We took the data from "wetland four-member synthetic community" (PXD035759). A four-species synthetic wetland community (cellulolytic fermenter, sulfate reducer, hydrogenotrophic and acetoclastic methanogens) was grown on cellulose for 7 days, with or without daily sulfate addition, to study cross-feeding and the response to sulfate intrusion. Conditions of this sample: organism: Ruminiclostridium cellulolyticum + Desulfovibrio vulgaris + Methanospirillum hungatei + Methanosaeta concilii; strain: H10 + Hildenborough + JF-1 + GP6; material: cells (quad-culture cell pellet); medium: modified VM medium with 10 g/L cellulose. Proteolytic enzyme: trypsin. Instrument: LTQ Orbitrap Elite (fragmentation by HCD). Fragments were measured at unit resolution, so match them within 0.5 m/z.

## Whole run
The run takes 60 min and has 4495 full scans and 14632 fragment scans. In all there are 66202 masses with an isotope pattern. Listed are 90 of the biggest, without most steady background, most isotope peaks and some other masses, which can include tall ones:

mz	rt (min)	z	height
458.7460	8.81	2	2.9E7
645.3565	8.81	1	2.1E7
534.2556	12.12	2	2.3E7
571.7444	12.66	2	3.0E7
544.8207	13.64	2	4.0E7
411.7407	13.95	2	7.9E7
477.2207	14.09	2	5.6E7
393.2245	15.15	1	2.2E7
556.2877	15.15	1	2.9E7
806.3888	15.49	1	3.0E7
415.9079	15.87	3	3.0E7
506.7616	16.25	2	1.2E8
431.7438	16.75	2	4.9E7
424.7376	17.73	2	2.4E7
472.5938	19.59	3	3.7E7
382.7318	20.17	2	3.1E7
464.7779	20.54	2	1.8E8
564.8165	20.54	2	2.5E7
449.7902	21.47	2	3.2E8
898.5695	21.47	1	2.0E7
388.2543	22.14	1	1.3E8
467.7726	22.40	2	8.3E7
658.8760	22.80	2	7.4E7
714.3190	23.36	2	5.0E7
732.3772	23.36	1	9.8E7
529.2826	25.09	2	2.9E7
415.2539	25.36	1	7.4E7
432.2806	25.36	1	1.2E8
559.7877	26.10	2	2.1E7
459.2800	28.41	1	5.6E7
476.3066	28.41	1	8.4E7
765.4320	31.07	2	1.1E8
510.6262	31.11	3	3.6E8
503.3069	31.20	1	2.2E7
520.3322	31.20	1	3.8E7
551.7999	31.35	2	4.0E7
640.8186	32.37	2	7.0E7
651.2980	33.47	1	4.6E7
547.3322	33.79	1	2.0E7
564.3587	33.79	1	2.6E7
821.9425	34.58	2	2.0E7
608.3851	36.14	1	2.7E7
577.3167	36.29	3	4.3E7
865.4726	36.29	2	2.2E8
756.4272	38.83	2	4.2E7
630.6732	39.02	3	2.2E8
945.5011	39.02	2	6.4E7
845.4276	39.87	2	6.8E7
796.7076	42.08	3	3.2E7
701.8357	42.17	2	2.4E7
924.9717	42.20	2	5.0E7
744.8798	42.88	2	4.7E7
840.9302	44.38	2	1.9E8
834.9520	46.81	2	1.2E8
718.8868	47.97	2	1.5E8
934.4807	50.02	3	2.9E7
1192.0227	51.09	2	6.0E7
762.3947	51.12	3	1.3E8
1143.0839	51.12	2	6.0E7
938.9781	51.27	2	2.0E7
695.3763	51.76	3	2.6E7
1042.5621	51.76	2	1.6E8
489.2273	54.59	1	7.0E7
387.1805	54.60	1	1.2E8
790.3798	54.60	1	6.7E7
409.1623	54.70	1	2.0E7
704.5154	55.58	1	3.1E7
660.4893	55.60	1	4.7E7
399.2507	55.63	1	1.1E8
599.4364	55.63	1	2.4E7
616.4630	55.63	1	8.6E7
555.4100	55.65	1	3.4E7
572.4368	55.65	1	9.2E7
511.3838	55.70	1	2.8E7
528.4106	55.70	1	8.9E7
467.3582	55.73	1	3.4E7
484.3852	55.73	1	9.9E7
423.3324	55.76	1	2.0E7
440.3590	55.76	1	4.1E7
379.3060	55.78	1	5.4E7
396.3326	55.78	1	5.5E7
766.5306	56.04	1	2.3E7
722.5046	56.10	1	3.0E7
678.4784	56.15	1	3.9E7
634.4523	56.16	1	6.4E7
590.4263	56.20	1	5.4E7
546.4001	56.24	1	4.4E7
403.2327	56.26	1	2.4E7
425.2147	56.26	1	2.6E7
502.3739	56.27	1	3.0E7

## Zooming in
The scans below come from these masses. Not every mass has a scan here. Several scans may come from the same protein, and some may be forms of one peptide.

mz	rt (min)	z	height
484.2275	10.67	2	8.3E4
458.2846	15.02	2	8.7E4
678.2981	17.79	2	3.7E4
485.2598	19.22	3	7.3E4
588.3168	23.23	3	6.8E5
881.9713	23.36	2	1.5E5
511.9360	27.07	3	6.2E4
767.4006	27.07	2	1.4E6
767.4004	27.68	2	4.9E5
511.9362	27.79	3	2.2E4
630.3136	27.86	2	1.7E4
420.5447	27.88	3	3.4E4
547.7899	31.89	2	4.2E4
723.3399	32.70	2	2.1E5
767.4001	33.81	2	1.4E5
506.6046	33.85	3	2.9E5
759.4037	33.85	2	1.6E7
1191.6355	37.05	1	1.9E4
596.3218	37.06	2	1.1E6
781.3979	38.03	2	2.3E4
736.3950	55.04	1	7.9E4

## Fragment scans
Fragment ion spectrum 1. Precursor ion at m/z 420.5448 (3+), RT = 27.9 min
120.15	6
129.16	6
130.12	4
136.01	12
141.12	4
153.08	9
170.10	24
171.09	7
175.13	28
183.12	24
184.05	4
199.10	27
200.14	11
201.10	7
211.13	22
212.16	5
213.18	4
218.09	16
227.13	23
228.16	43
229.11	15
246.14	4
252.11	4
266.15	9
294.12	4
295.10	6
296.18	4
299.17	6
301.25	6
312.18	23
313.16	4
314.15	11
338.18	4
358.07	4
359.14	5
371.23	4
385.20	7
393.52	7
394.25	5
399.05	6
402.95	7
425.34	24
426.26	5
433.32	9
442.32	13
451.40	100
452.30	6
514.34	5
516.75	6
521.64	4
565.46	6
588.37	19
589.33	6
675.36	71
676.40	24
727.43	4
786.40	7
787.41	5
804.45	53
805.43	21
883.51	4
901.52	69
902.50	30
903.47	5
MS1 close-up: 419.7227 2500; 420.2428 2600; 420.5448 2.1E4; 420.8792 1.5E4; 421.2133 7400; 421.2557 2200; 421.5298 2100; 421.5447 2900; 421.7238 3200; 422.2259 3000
Proposed peptide: LNMPESYLHR
Confidence: confident
Source protein: TIGR04066 family peptide maturation system protein (Ccel_2369, B8I5G6)
Peaks accounted for: imm. Y at 136.01, y1 at 175.13, b2-NH3 at 211.13, b2 at 228.16, y2 at 312.18, y5++ at 338.18, b3 at 359.14, y6++ at 402.95, y3 at 425.34, y3 13C at 426.26, y7-H2O++ at 442.32, y7++ at 451.40, y8++ at 516.75, y4 at 588.37, y4 13C at 589.33, y5 at 675.36, y5 13C at 676.40, y6-H2O at 786.40, y6 at 804.45, y6 13C at 805.43, y7-H2O at 883.51, y7 at 901.52, y7 13C at 902.50

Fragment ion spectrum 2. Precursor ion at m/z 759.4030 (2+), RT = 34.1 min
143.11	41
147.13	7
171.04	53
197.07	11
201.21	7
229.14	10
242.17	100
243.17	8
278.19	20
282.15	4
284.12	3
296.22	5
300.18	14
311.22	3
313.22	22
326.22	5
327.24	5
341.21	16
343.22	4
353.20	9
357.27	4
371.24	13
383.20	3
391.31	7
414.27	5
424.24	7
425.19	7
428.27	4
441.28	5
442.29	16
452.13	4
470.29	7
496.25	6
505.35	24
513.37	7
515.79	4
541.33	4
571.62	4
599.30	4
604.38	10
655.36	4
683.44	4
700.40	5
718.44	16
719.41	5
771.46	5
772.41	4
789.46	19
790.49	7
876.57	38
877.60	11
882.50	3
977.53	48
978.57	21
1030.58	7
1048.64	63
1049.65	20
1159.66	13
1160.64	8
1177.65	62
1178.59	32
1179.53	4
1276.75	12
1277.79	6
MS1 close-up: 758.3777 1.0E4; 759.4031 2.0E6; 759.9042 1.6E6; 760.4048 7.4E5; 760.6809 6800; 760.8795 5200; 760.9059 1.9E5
Proposed peptide: GLAVEATSANVNIMK
Confidence: confident
Source protein: Large ribosomal subunit protein bL9 (rplI, B8I4B5)
Peaks accounted for: a2 at 143.11, y1 at 147.13, b2 at 171.04, b3 at 242.17, y2 at 278.19, a4 at 313.22, b4 at 341.21, y3 at 391.31, a5 at 442.29, b5-H2O at 452.13, b5 at 470.29, y4 at 505.35, a6 at 513.37, b6 at 541.33, y5 at 604.38, y6-H2O at 700.40, y6 at 718.44, y6 13C at 719.41, y7-H2O at 771.46, y7 at 789.46, y7 13C at 790.49, y8 at 876.57, y8 13C at 877.60, y9 at 977.53, y9 13C at 978.57, y10-H2O at 1030.58, y10 at 1048.64, y10 13C at 1049.65, y11-H2O at 1159.66, y11 at 1177.65, y11 13C at 1178.59, y12 at 1276.75, y12 13C at 1277.79

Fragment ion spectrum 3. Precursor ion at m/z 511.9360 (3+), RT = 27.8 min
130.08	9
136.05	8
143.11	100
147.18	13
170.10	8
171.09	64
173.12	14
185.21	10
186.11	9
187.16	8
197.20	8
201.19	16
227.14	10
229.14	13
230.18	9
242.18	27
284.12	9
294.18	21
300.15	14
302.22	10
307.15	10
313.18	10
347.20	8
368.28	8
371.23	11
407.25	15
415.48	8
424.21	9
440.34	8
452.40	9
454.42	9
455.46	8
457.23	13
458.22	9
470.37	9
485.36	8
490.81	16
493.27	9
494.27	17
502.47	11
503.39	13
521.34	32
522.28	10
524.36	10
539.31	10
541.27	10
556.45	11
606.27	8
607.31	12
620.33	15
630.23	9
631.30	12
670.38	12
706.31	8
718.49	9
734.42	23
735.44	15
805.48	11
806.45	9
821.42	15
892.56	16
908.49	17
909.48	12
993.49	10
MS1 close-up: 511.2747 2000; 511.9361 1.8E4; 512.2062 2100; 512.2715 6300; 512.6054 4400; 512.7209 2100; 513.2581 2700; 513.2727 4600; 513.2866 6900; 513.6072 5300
Against scan 2, this peptide measures about 15.99 Da heavier. The peaks in common include that scan's b2, b3, b5, b6 and y1. Moved by the same mass: scan 2's y2 to 294.18, y3 to 407.25, y4 to 521.34, y5 to 620.33, y6 to 734.42.
Proposed peptide: GLAVEATSANVNIM[+15.9949]K
Confidence: confident
Source protein: Large ribosomal subunit protein bL9 (rplI, B8I4B5)
Peaks accounted for: y1-NH3 at 130.08, a2 at 143.11, y1 at 147.18, b2 at 171.09, b3 at 242.18, y2 at 294.18, y3 at 407.25, b5 at 470.37, y4 at 521.34, y4 13C at 522.28, b6 at 541.27, y5 at 620.33, y6 at 734.42, y7 at 805.48, y8 at 892.56, y9 at 993.49

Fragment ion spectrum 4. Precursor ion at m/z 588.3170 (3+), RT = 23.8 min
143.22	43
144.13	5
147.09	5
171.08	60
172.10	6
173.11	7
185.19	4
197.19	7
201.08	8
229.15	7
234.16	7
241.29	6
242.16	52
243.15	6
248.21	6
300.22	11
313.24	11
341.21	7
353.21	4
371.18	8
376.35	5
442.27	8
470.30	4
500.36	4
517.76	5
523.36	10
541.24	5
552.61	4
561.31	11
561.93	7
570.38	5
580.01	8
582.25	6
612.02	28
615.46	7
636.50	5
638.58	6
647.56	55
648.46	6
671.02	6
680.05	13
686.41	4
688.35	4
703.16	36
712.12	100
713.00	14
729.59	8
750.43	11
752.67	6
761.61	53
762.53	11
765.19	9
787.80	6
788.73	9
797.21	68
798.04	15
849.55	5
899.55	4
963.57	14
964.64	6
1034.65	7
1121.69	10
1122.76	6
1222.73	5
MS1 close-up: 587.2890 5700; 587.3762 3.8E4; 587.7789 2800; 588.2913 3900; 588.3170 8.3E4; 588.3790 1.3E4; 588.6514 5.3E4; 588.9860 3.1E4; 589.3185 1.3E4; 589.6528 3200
Compared with scan 3, this peptide measures about 229.14 Da heavier. Shared peaks include that scan's b2, b3, b5, b6 and y1. Shifted by that mass: scan 3's y2 to 523.36 (y4 here), y3 to 636.50 (y5 here), y4 to 750.43 (y6 here), y5 to 849.55 (y7 here), y6 to 963.57 (y8 here).
Proposed peptide: GLAVEATSANVNIM[+15.9949]KTK
Confidence: confident
Source protein: Large ribosomal subunit protein bL9 (rplI, B8I4B5)
Peaks accounted for: a2 at 143.22, y1 at 147.09, b2 at 171.08, b3 at 242.16, y2 at 248.21, a4 at 313.24, b4 at 341.21, y3 at 376.35, a5 at 442.27, b5 at 470.30, y9++ at 517.76, y4 at 523.36, b6 at 541.24, y10++ at 561.31, y11++ or b13-H2O++ at 612.02, y5 at 636.50, y12++ at 647.56, y13++ at 712.12, b8 at 729.59, y6 at 750.43, y14++ at 761.61, y15++ at 797.21, y7 at 849.55, y8 at 963.57, y8 13C at 964.64, y9 at 1034.65, y10 at 1121.69, y10 13C at 1122.76

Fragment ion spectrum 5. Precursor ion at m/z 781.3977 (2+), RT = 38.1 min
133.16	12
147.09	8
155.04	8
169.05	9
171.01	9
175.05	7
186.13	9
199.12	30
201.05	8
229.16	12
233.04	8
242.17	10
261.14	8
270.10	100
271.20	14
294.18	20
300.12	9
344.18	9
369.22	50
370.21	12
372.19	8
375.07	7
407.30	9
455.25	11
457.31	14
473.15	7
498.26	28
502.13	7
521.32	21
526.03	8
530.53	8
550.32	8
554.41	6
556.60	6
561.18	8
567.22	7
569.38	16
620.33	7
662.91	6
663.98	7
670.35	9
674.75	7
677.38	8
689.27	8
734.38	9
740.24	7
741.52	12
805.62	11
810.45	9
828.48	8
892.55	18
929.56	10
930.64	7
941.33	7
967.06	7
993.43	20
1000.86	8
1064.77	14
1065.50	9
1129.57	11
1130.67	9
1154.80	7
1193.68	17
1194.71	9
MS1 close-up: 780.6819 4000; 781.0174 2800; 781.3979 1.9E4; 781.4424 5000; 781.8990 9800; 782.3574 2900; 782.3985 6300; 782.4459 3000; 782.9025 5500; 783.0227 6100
Against scan 3, this peptide measures about 27.99 Da heavier. The peaks in common include that scan's y2, y3, y4, y5, y6, y7, y8 and y9. Moved by the same mass: scan 3's b2 to 199.12, b3 to 270.10, b5 to 498.26, b6 to 569.38.
Proposed peptide: [+27.9949]-GLAVEATSANVNIM[+15.9949]K
Confidence: probable
Source protein: Large ribosomal subunit protein bL9 (rplI, B8I4B5)
Peaks accounted for: y1 at 147.09, a2 at 171.01, b2 at 199.12, a3 at 242.17, b3 at 270.10, y2 at 294.18, b4 at 369.22, b4 13C at 370.21, y3 at 407.30, b5 at 498.26, y4 at 521.32, b6 at 569.38, y5 at 620.33, b7 at 670.35, y6 at 734.38, y7 at 805.62, b9-H2O at 810.45, b9 at 828.48, y8 at 892.55, y9 at 993.43, y10 at 1064.77, y11 at 1193.68, y11 13C at 1194.71

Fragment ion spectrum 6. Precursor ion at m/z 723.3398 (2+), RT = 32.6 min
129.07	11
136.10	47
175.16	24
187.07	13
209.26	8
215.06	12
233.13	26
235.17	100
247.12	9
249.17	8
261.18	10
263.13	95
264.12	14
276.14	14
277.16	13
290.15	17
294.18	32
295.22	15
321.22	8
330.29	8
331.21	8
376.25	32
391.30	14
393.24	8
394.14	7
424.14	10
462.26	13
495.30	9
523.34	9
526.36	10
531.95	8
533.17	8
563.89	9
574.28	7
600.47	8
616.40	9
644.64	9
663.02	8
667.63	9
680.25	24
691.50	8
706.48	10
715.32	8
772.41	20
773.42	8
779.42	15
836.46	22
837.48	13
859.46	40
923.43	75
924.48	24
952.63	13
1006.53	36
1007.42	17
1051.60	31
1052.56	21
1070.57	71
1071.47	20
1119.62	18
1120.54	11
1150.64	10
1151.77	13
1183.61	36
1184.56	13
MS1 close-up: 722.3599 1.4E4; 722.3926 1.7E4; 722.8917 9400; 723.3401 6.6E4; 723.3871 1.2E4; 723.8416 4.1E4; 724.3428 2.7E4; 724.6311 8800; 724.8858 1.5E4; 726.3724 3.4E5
Proposed peptide: VYIFSGVM[+15.9949]QDDR
Confidence: confident
Source protein: Chorismate synthase (aroC, B8I5M1)
Peaks accounted for: imm. Y at 136.10, y1 at 175.16, a2 at 235.17, b2 at 263.13, y2 at 290.15, b3 at 376.25, y8++ at 462.26, a4 at 495.30, b4 at 523.34, y4 at 533.17, y5 at 680.25, y6 at 779.42, y7 at 836.46, y7 13C at 837.48, y8 at 923.43, y8 13C at 924.48, y9 at 1070.57, y9 13C at 1071.47, y10 at 1183.61, y10 13C at 1184.56

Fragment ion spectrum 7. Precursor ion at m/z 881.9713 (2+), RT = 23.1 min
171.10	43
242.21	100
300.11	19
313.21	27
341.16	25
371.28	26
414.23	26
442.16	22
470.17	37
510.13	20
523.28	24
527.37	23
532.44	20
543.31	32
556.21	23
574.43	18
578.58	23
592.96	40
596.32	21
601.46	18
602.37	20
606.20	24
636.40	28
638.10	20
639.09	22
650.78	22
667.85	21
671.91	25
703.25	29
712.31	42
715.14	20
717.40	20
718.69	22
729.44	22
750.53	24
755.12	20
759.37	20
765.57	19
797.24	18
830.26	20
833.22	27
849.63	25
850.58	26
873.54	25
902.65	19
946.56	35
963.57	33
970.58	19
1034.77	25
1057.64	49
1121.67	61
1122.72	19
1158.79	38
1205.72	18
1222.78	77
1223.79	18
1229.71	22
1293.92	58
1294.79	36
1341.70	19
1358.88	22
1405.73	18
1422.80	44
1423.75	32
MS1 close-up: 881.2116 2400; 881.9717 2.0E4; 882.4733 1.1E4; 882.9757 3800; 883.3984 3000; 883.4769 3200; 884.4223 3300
The same neutral mass as scan 4, at another charge. Recurring here: scan 4's y5, y6, y7, y8, y9, y10, y13++ and y15++.
Proposed peptide: GLAVEATSANVNIM[+15.9949]KTK
Confidence: confident
Source protein: Large ribosomal subunit protein bL9 (rplI, B8I4B5)
Peaks accounted for: b2 at 171.10, b3 at 242.21, a4 at 313.21, b4 at 341.16, b5 at 470.17, y4 or b6-H2O at 523.28, y5 at 636.40, y13++ at 712.31, b8 at 729.44, y6 at 750.53, y15++ at 797.24, y7 at 849.63, y8 at 963.57, y9 at 1034.77, y10 at 1121.67, y10 13C at 1122.72, y11-NH3 at 1205.72, y11 at 1222.78, y11 13C at 1223.79, y12 at 1293.92, y12 13C at 1294.79, y13-NH3 at 1405.73, y13 at 1422.80, y13 13C at 1423.75

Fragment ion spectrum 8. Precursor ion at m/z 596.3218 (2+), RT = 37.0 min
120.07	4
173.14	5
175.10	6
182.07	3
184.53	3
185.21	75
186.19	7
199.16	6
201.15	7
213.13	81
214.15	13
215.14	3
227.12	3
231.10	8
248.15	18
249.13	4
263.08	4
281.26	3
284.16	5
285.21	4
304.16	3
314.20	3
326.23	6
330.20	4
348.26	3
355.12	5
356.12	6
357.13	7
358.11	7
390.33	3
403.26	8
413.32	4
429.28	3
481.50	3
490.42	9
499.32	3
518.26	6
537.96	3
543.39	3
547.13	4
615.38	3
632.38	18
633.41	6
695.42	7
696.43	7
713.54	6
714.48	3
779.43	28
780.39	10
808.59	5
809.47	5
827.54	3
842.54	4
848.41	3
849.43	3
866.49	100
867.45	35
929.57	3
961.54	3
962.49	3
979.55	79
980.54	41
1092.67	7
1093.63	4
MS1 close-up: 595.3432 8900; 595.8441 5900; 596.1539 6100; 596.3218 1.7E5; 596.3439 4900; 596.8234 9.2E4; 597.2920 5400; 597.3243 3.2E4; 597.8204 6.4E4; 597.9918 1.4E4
Proposed peptide: VLISFNDVER
Confidence: confident
Source protein: RNA polymerase, sigma 28 subunit, Sig B/F/G subfamily (Ccel_0400, B8I5W8)
Peaks accounted for: imm. F at 120.07, y1 at 175.10, a2 at 185.21, b2 at 213.13, y2 at 304.16, b3 at 326.23, y6++ at 390.33, y3 at 403.26, b4 at 413.32, y8++ at 490.42, y4 at 518.26, y5-NH3 at 615.38, y5 at 632.38, y5 13C at 633.41, y6 at 779.43, y6 13C at 780.39, y7-H2O at 848.41, y7 at 866.49, y7 13C at 867.45, y8-H2O at 961.54, y8-NH3 at 962.49, y8 at 979.55, y8 13C at 980.54, y9 at 1092.67, y9 13C at 1093.63

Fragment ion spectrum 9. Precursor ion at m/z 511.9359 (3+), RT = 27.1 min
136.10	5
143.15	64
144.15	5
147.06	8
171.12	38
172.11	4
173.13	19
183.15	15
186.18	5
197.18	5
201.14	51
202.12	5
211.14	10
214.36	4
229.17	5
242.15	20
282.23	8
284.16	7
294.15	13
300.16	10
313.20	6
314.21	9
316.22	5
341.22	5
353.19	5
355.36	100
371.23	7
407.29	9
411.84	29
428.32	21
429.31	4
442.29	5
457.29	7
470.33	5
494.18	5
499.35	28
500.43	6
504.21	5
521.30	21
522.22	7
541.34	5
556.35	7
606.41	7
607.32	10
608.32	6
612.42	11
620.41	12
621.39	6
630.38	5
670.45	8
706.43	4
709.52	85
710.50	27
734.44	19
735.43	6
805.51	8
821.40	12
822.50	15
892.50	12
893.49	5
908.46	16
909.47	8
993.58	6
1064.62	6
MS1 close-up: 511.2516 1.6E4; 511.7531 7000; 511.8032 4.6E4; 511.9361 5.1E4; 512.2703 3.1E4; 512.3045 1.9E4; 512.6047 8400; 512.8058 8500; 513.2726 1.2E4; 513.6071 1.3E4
Same precursor as scan 3. Shared peaks include scan 3's y2, y3, y4, y5, y6, y7, y8 and y9.
Proposed peptide: GLAVEATSANVNIM[+15.9949]K
Confidence: confident
Source protein: Large ribosomal subunit protein bL9 (rplI, B8I4B5)
Peaks accounted for: a2 at 143.15, y1 at 147.06, b2 at 171.12, b3 at 242.15, y2 at 294.15, b4 at 341.22, y3 at 407.29, a5 at 442.29, b5 at 470.33, y4 at 521.30, y4 13C at 522.22, b6 at 541.34, y5 at 620.41, y5 13C at 621.39, y6 at 734.44, y6 13C at 735.43, y7 at 805.51, y8 at 892.50, y8 13C at 893.49, y9 at 993.58, y10 at 1064.62

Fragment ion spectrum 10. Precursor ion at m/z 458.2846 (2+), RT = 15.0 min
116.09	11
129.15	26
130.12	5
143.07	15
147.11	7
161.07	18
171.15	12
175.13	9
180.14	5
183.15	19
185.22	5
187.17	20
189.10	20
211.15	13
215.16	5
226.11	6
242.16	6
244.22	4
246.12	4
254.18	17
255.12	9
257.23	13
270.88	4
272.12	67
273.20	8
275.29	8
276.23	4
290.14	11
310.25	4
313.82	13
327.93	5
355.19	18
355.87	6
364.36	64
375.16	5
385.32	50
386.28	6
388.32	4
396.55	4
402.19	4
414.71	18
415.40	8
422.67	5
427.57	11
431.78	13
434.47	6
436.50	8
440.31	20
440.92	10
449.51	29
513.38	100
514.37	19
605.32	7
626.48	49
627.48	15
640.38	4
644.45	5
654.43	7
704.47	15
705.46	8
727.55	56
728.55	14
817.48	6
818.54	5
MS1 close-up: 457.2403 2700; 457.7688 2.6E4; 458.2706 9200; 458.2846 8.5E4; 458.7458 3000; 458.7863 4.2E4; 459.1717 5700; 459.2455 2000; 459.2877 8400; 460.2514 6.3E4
Proposed peptide: STTIKIPR
Confidence: confident
Source protein: RNA polymerase, sigma 28 subunit, Sig B/F/G subfamily (Ccel_0400, B8I5W8)
Peaks accounted for: a2 at 161.07, b2-H2O at 171.15, y1 at 175.13, b2 at 189.10, y2-H2O at 254.18, y4++ or b5-H2O++ at 257.23, y2 or b3-H2O at 272.12, b3 at 290.14, y5++ or b6-H2O++ at 313.82, y6++ at 364.36, y3 at 385.32, y3 13C at 386.28, y7++ at 414.71, precursor-H2O++ at 449.51, y4 at 513.38, y4 13C at 514.37, y5 at 626.48, y5 13C at 627.48, b6 at 644.45, y6 at 727.55, y6 13C at 728.55

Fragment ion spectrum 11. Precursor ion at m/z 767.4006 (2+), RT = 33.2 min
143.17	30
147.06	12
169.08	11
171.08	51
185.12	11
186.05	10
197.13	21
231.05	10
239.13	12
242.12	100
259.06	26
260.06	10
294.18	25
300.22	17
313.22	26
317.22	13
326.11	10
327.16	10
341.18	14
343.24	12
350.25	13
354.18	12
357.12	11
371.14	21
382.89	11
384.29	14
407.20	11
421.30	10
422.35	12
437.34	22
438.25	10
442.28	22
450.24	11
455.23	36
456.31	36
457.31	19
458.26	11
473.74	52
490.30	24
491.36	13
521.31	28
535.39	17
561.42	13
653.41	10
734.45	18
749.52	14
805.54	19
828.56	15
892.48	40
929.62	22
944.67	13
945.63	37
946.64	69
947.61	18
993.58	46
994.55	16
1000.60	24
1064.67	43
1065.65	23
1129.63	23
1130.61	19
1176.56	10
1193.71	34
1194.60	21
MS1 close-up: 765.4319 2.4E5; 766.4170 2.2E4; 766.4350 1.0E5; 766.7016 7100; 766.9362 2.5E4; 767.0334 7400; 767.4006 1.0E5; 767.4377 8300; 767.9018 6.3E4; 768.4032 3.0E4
The same neutral mass as scan 3, at another charge, but 5 min later. Shared peaks include that scan's y1, y2, y3, y4, y6, y7, y8 and y9.
Proposed peptide: GLAVEATSANVNIM[+15.9949]K
Confidence: confident
Source protein: Large ribosomal subunit protein bL9 (rplI, B8I4B5)
Peaks accounted for: a2 at 143.17, y1 at 147.06, b2 at 171.08, b3 at 242.12, y2 at 294.18, a4 at 313.22, b4 at 341.18, y3 at 407.20, a5 at 442.28, y4 at 521.31, y6 at 734.45, y7 at 805.54, y8 at 892.48, y9 at 993.58, y9 13C at 994.55, y10 at 1064.67, y10 13C at 1065.65, y11-NH3 at 1176.56, y11 at 1193.71, y11 13C at 1194.60

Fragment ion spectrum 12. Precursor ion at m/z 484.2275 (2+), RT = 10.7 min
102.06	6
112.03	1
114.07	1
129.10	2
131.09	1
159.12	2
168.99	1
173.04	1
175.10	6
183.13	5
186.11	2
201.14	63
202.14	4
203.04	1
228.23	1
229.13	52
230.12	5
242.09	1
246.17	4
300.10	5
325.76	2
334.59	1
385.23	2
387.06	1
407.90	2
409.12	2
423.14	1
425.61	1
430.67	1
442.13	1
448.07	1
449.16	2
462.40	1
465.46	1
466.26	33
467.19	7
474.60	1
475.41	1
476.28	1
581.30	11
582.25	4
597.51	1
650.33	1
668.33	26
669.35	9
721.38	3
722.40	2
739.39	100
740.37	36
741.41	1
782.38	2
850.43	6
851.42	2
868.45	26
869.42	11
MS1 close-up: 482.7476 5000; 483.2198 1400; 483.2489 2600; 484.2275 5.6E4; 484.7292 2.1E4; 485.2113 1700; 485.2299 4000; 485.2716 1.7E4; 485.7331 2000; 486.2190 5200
Proposed peptide: VEASDGYAR
Confidence: confident
Source protein: Large ribosomal subunit protein bL9 (rplI, B8I4B5)
Peaks accounted for: y1 at 175.10, a2 at 201.14, b2 at 229.13, y2 at 246.17, b3 at 300.10, y3 at 409.12, y4 at 466.26, y4 13C at 467.19, y5 at 581.30, y5 13C at 582.25, y6 at 668.33, y6 13C at 669.35, y7-H2O at 721.38, y7 at 739.39, y7 13C at 740.37, y8-H2O at 850.43, y8 at 868.45, y8 13C at 869.42

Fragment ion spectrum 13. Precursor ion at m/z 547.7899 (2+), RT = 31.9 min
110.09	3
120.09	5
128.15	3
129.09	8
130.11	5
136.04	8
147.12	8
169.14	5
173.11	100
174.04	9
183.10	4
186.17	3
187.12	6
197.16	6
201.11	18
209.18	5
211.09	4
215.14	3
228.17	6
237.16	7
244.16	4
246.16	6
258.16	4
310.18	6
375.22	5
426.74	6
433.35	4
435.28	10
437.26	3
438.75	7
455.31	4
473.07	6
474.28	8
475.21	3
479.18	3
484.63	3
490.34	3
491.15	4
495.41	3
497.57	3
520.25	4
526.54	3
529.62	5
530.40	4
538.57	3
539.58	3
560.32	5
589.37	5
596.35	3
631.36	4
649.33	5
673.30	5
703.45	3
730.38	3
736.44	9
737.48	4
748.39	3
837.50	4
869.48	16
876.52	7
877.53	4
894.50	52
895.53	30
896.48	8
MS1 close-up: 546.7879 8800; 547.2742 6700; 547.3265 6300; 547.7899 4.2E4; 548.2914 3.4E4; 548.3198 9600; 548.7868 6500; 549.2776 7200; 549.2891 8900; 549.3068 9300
Proposed peptide: SIGTFDVEVK
Confidence: confident
Source protein: Large ribosomal subunit protein bL9 (rplI, B8I4B5)
Peaks accounted for: imm. F at 120.09, y1-H2O at 129.09, y1 at 147.12, a2 at 173.11, b2-H2O at 183.10, b2 at 201.11, y2-H2O at 228.17, y2 at 246.16, b3 at 258.16, y3 at 375.22, y4 at 474.28, y4 13C at 475.21, y5 at 589.37, y6 at 736.44, y6 13C at 737.48, y7 at 837.50, y8-H2O at 876.52, y8-H2O 13C at 877.53, y8 at 894.50, y8 13C at 895.53

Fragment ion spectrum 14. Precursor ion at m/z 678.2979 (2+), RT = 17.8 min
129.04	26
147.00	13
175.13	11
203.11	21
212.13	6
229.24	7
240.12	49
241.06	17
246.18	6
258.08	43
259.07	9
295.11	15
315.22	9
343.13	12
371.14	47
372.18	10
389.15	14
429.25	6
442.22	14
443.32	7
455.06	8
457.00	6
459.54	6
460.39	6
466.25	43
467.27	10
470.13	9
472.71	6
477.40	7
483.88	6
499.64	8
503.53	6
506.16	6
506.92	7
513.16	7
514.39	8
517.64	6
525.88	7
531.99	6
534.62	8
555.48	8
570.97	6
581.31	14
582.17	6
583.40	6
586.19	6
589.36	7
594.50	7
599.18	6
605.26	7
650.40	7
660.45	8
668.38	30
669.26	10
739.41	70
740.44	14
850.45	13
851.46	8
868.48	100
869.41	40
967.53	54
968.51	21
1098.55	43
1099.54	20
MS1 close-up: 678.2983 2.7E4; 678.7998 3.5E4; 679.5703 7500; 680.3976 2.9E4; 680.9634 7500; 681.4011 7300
Against scan 12, this peptide measures about 388.14 Da heavier. The peaks in common include that scan's y1, y2, y4, y5, y6, y7 and y8.
Proposed peptide: EQMVEASDGYAR
Confidence: confident
Source protein: Large ribosomal subunit protein bL9 (rplI, B8I4B5)
Peaks accounted for: y1 at 175.13, y2-NH3 at 229.24, b2-H2O at 240.12, y2 at 246.18, b2 at 258.08, b3-H2O at 371.14, b3 at 389.15, a4 at 460.39, y4 at 466.25, y4 13C at 467.27, b4-H2O at 470.13, y5 at 581.31, y5 13C at 582.17, a5 at 589.36, b5-H2O at 599.18, y6-H2O at 650.40, a6 at 660.45, y6 at 668.38, y7 at 739.41, y7 13C at 740.44, y8-H2O at 850.45, y8-H2O 13C at 851.46, y8 at 868.48, y8 13C at 869.41, y9 at 967.53, y9 13C at 968.51, y10 at 1098.55, y10 13C at 1099.54

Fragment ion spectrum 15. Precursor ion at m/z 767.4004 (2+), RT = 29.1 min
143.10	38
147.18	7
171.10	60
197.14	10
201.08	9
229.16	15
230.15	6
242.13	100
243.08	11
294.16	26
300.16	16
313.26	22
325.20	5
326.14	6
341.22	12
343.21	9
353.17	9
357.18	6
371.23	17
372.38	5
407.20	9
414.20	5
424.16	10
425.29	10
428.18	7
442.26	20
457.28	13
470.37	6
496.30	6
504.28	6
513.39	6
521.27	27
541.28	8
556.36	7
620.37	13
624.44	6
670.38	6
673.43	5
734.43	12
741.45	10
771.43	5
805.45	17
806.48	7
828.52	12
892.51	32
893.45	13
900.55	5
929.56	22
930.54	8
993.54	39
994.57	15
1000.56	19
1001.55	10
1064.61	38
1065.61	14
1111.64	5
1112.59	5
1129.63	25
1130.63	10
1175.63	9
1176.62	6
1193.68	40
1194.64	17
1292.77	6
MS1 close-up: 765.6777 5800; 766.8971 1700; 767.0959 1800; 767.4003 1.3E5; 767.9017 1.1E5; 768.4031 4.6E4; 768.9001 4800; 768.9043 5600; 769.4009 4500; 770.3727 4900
Same neutral mass as scan 3, in a different charge state. Recurring here: scan 3's y2, y3, y4, y5, y6, y7, y8 and y9.
Proposed peptide: GLAVEATSANVNIM[+15.9949]K
Confidence: confident
Source protein: Large ribosomal subunit protein bL9 (rplI, B8I4B5)
Peaks accounted for: a2 at 143.10, y1 at 147.18, b2 at 171.10, b3 at 242.13, y2 at 294.16, a4 at 313.26, b4 at 341.22, y3 at 407.20, a5 at 442.26, b5 at 470.37, y4-NH3 at 504.28, a6 at 513.39, y4 at 521.27, b6 at 541.28, y5 at 620.37, b7-H2O at 624.44, y13-H2O++ at 673.43, y6 at 734.43, y7 at 805.45, y7 13C at 806.48, y8 at 892.51, y8 13C at 893.45, y9 at 993.54, y9 13C at 994.57, y10 at 1064.61, y10 13C at 1065.61, y11-H2O at 1175.63, y11 at 1193.68, y11 13C at 1194.64, y12 at 1292.77

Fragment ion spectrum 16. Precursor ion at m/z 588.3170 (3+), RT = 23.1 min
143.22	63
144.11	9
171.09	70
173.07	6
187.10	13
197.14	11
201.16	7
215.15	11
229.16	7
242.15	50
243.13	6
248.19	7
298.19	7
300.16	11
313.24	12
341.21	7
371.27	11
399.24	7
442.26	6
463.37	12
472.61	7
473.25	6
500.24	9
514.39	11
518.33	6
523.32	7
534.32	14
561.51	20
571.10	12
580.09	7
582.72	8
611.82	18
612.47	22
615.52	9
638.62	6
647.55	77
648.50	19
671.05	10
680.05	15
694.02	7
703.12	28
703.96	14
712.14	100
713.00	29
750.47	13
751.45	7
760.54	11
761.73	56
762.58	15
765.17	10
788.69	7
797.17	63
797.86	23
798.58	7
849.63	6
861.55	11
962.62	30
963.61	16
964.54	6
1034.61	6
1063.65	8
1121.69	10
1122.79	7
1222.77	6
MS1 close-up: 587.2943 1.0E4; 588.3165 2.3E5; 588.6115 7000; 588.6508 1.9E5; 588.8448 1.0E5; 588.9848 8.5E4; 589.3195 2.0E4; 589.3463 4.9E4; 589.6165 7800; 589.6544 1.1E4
Same precursor as scan 4. Recurring here: that scan's y7, y9, y10, y10++, y12++, y13++, y14++ and y15++.
Proposed peptide: GLAVEATSANVNIM[+15.9949]KTK
Confidence: confident
Source protein: Large ribosomal subunit protein bL9 (rplI, B8I4B5)
Peaks accounted for: a2 at 143.22, b2 at 171.09, b3 at 242.15, y2 at 248.19, a4 at 313.24, b4 at 341.21, a5 at 442.26, y8-H2O++ at 473.25, y10++ at 561.51, precursor-H2O+++ at 582.72, y11++ or b13-H2O++ at 611.82, y12++ at 647.55, y13-H2O++ at 703.12, y13++ at 712.14, y6 at 750.47, y6 13C at 751.45, y14++ at 761.73, y15++ at 797.17, y7 at 849.63, y9 at 1034.61, y10 at 1121.69, y10 13C at 1122.79

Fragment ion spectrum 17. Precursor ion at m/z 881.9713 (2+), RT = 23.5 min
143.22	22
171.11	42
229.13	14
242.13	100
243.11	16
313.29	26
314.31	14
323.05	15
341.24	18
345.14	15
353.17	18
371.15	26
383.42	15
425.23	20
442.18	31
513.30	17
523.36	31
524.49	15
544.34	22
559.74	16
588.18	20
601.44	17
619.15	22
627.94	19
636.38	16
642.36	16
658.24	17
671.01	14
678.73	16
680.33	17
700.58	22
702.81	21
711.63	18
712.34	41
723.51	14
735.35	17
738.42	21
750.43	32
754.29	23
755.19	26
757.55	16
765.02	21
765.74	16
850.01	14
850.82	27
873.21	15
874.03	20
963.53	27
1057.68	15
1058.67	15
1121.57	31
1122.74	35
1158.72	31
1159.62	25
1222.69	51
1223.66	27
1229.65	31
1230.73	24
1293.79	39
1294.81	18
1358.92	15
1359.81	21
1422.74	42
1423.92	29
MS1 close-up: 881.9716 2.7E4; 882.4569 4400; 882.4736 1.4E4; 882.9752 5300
The same precursor as scan 7 and at about the same time. Recurring here: scan 7's y5, y6, y8, y10, y11, y12, y13 and y13++.
Proposed peptide: GLAVEATSANVNIM[+15.9949]KTK
Confidence: confident
Source protein: Large ribosomal subunit protein bL9 (rplI, B8I4B5)
Peaks accounted for: a2 at 143.22, b2 at 171.11, b3 at 242.13, a4 at 313.29, b4 at 341.24, a5 at 442.18, a6 at 513.30, y4 at 523.36, y5 at 636.38, b7 at 642.36, y13++ at 712.34, y6 at 750.43, precursor-H2O++ at 873.21, y8 at 963.53, y10 at 1121.57, y11 at 1222.69, y12 at 1293.79, y12 13C at 1294.81, y13 at 1422.74, y13 13C at 1423.92

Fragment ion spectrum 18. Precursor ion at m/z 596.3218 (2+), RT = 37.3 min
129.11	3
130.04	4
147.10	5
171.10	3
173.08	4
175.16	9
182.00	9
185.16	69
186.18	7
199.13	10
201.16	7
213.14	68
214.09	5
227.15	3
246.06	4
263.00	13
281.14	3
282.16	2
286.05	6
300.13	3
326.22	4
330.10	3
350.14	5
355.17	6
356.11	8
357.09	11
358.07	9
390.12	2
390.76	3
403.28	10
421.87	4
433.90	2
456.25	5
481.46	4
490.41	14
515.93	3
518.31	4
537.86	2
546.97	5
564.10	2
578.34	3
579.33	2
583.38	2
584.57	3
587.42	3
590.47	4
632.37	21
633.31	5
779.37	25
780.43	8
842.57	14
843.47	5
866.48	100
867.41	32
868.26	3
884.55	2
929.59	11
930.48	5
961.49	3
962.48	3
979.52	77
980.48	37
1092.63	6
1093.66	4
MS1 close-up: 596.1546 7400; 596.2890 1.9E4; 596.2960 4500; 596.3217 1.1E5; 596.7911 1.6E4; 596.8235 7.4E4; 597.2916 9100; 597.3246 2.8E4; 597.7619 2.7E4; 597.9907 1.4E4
Same precursor as scan 8 and at about the same time. Shared peaks include scan 8's y3, y4, y5, y6, y7, y8, y8++ and y9.
Proposed peptide: VLISFNDVER
Confidence: confident
Source protein: RNA polymerase, sigma 28 subunit, Sig B/F/G subfamily (Ccel_0400, B8I5W8)
Peaks accounted for: y1 at 175.16, a2 at 185.16, b2 at 213.14, b3 at 326.22, y3 at 403.28, y7++ at 433.90, y8++ at 490.41, y4 at 518.31, y9++ at 546.97, precursor-H2O++ at 587.42, y5 at 632.37, y5 13C at 633.31, y6 at 779.37, y6 13C at 780.43, y7 at 866.48, y7 13C at 867.41, y8-H2O at 961.49, y8 at 979.52, y8 13C at 980.48, y9 at 1092.63, y9 13C at 1093.66

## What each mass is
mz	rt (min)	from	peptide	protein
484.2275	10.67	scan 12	VEASDGYAR	rplI
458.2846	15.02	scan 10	STTIKIPR	RNA polymerase, sigma 28 subunit, Sig B/F/G subfamily (B8I5W8)
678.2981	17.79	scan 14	EQMVEASDGYAR	rplI
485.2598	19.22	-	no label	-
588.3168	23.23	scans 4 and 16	GLAVEATSANVNIM[+15.9949]KTK	rplI
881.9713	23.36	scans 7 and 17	GLAVEATSANVNIM[+15.9949]KTK	rplI
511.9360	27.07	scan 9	GLAVEATSANVNIM[+15.9949]K	rplI
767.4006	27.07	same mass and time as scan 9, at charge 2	GLAVEATSANVNIM[+15.9949]K	rplI
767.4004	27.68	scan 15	GLAVEATSANVNIM[+15.9949]K	rplI
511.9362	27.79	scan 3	GLAVEATSANVNIM[+15.9949]K	rplI
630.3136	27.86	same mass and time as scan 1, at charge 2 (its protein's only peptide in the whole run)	LNMPESYLHR	TIGR04066 family peptide maturation system protein (B8I5G6) (rests on one peptide)
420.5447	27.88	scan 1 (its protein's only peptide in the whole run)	LNMPESYLHR	TIGR04066 family peptide maturation system protein (B8I5G6) (rests on one peptide)
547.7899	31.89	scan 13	SIGTFDVEVK	rplI
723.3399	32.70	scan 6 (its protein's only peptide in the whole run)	VYIFSGVM[+15.9949]QDDR	aroC (rests on one peptide)
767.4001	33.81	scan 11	GLAVEATSANVNIM[+15.9949]K	rplI
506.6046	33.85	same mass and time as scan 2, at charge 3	GLAVEATSANVNIMK	rplI
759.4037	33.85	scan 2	GLAVEATSANVNIMK	rplI
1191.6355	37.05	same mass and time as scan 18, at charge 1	VLISFNDVER	RNA polymerase, sigma 28 subunit, Sig B/F/G subfamily (B8I5W8)
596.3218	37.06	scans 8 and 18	VLISFNDVER	RNA polymerase, sigma 28 subunit, Sig B/F/G subfamily (B8I5W8)
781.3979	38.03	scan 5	[+27.9949]-GLAVEATSANVNIM[+15.9949]K	rplI
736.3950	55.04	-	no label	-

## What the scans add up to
- Scans 2, 3, 4, 5, 7, 9, 11, 12, 13, 14, 15, 16 and 17: 5 peptides of Large ribosomal subunit protein bL9 (rplI, B8I4B5). These scans cover residues 16-27, 34-50 and 123-132 of its 148 residues.
- Scans 8, 10 and 18: 2 peptides of RNA polymerase, sigma 28 subunit, Sig B/F/G subfamily (Ccel_0400, B8I5W8). These scans cover residues 100-107 and 197-206 of its 249 residues.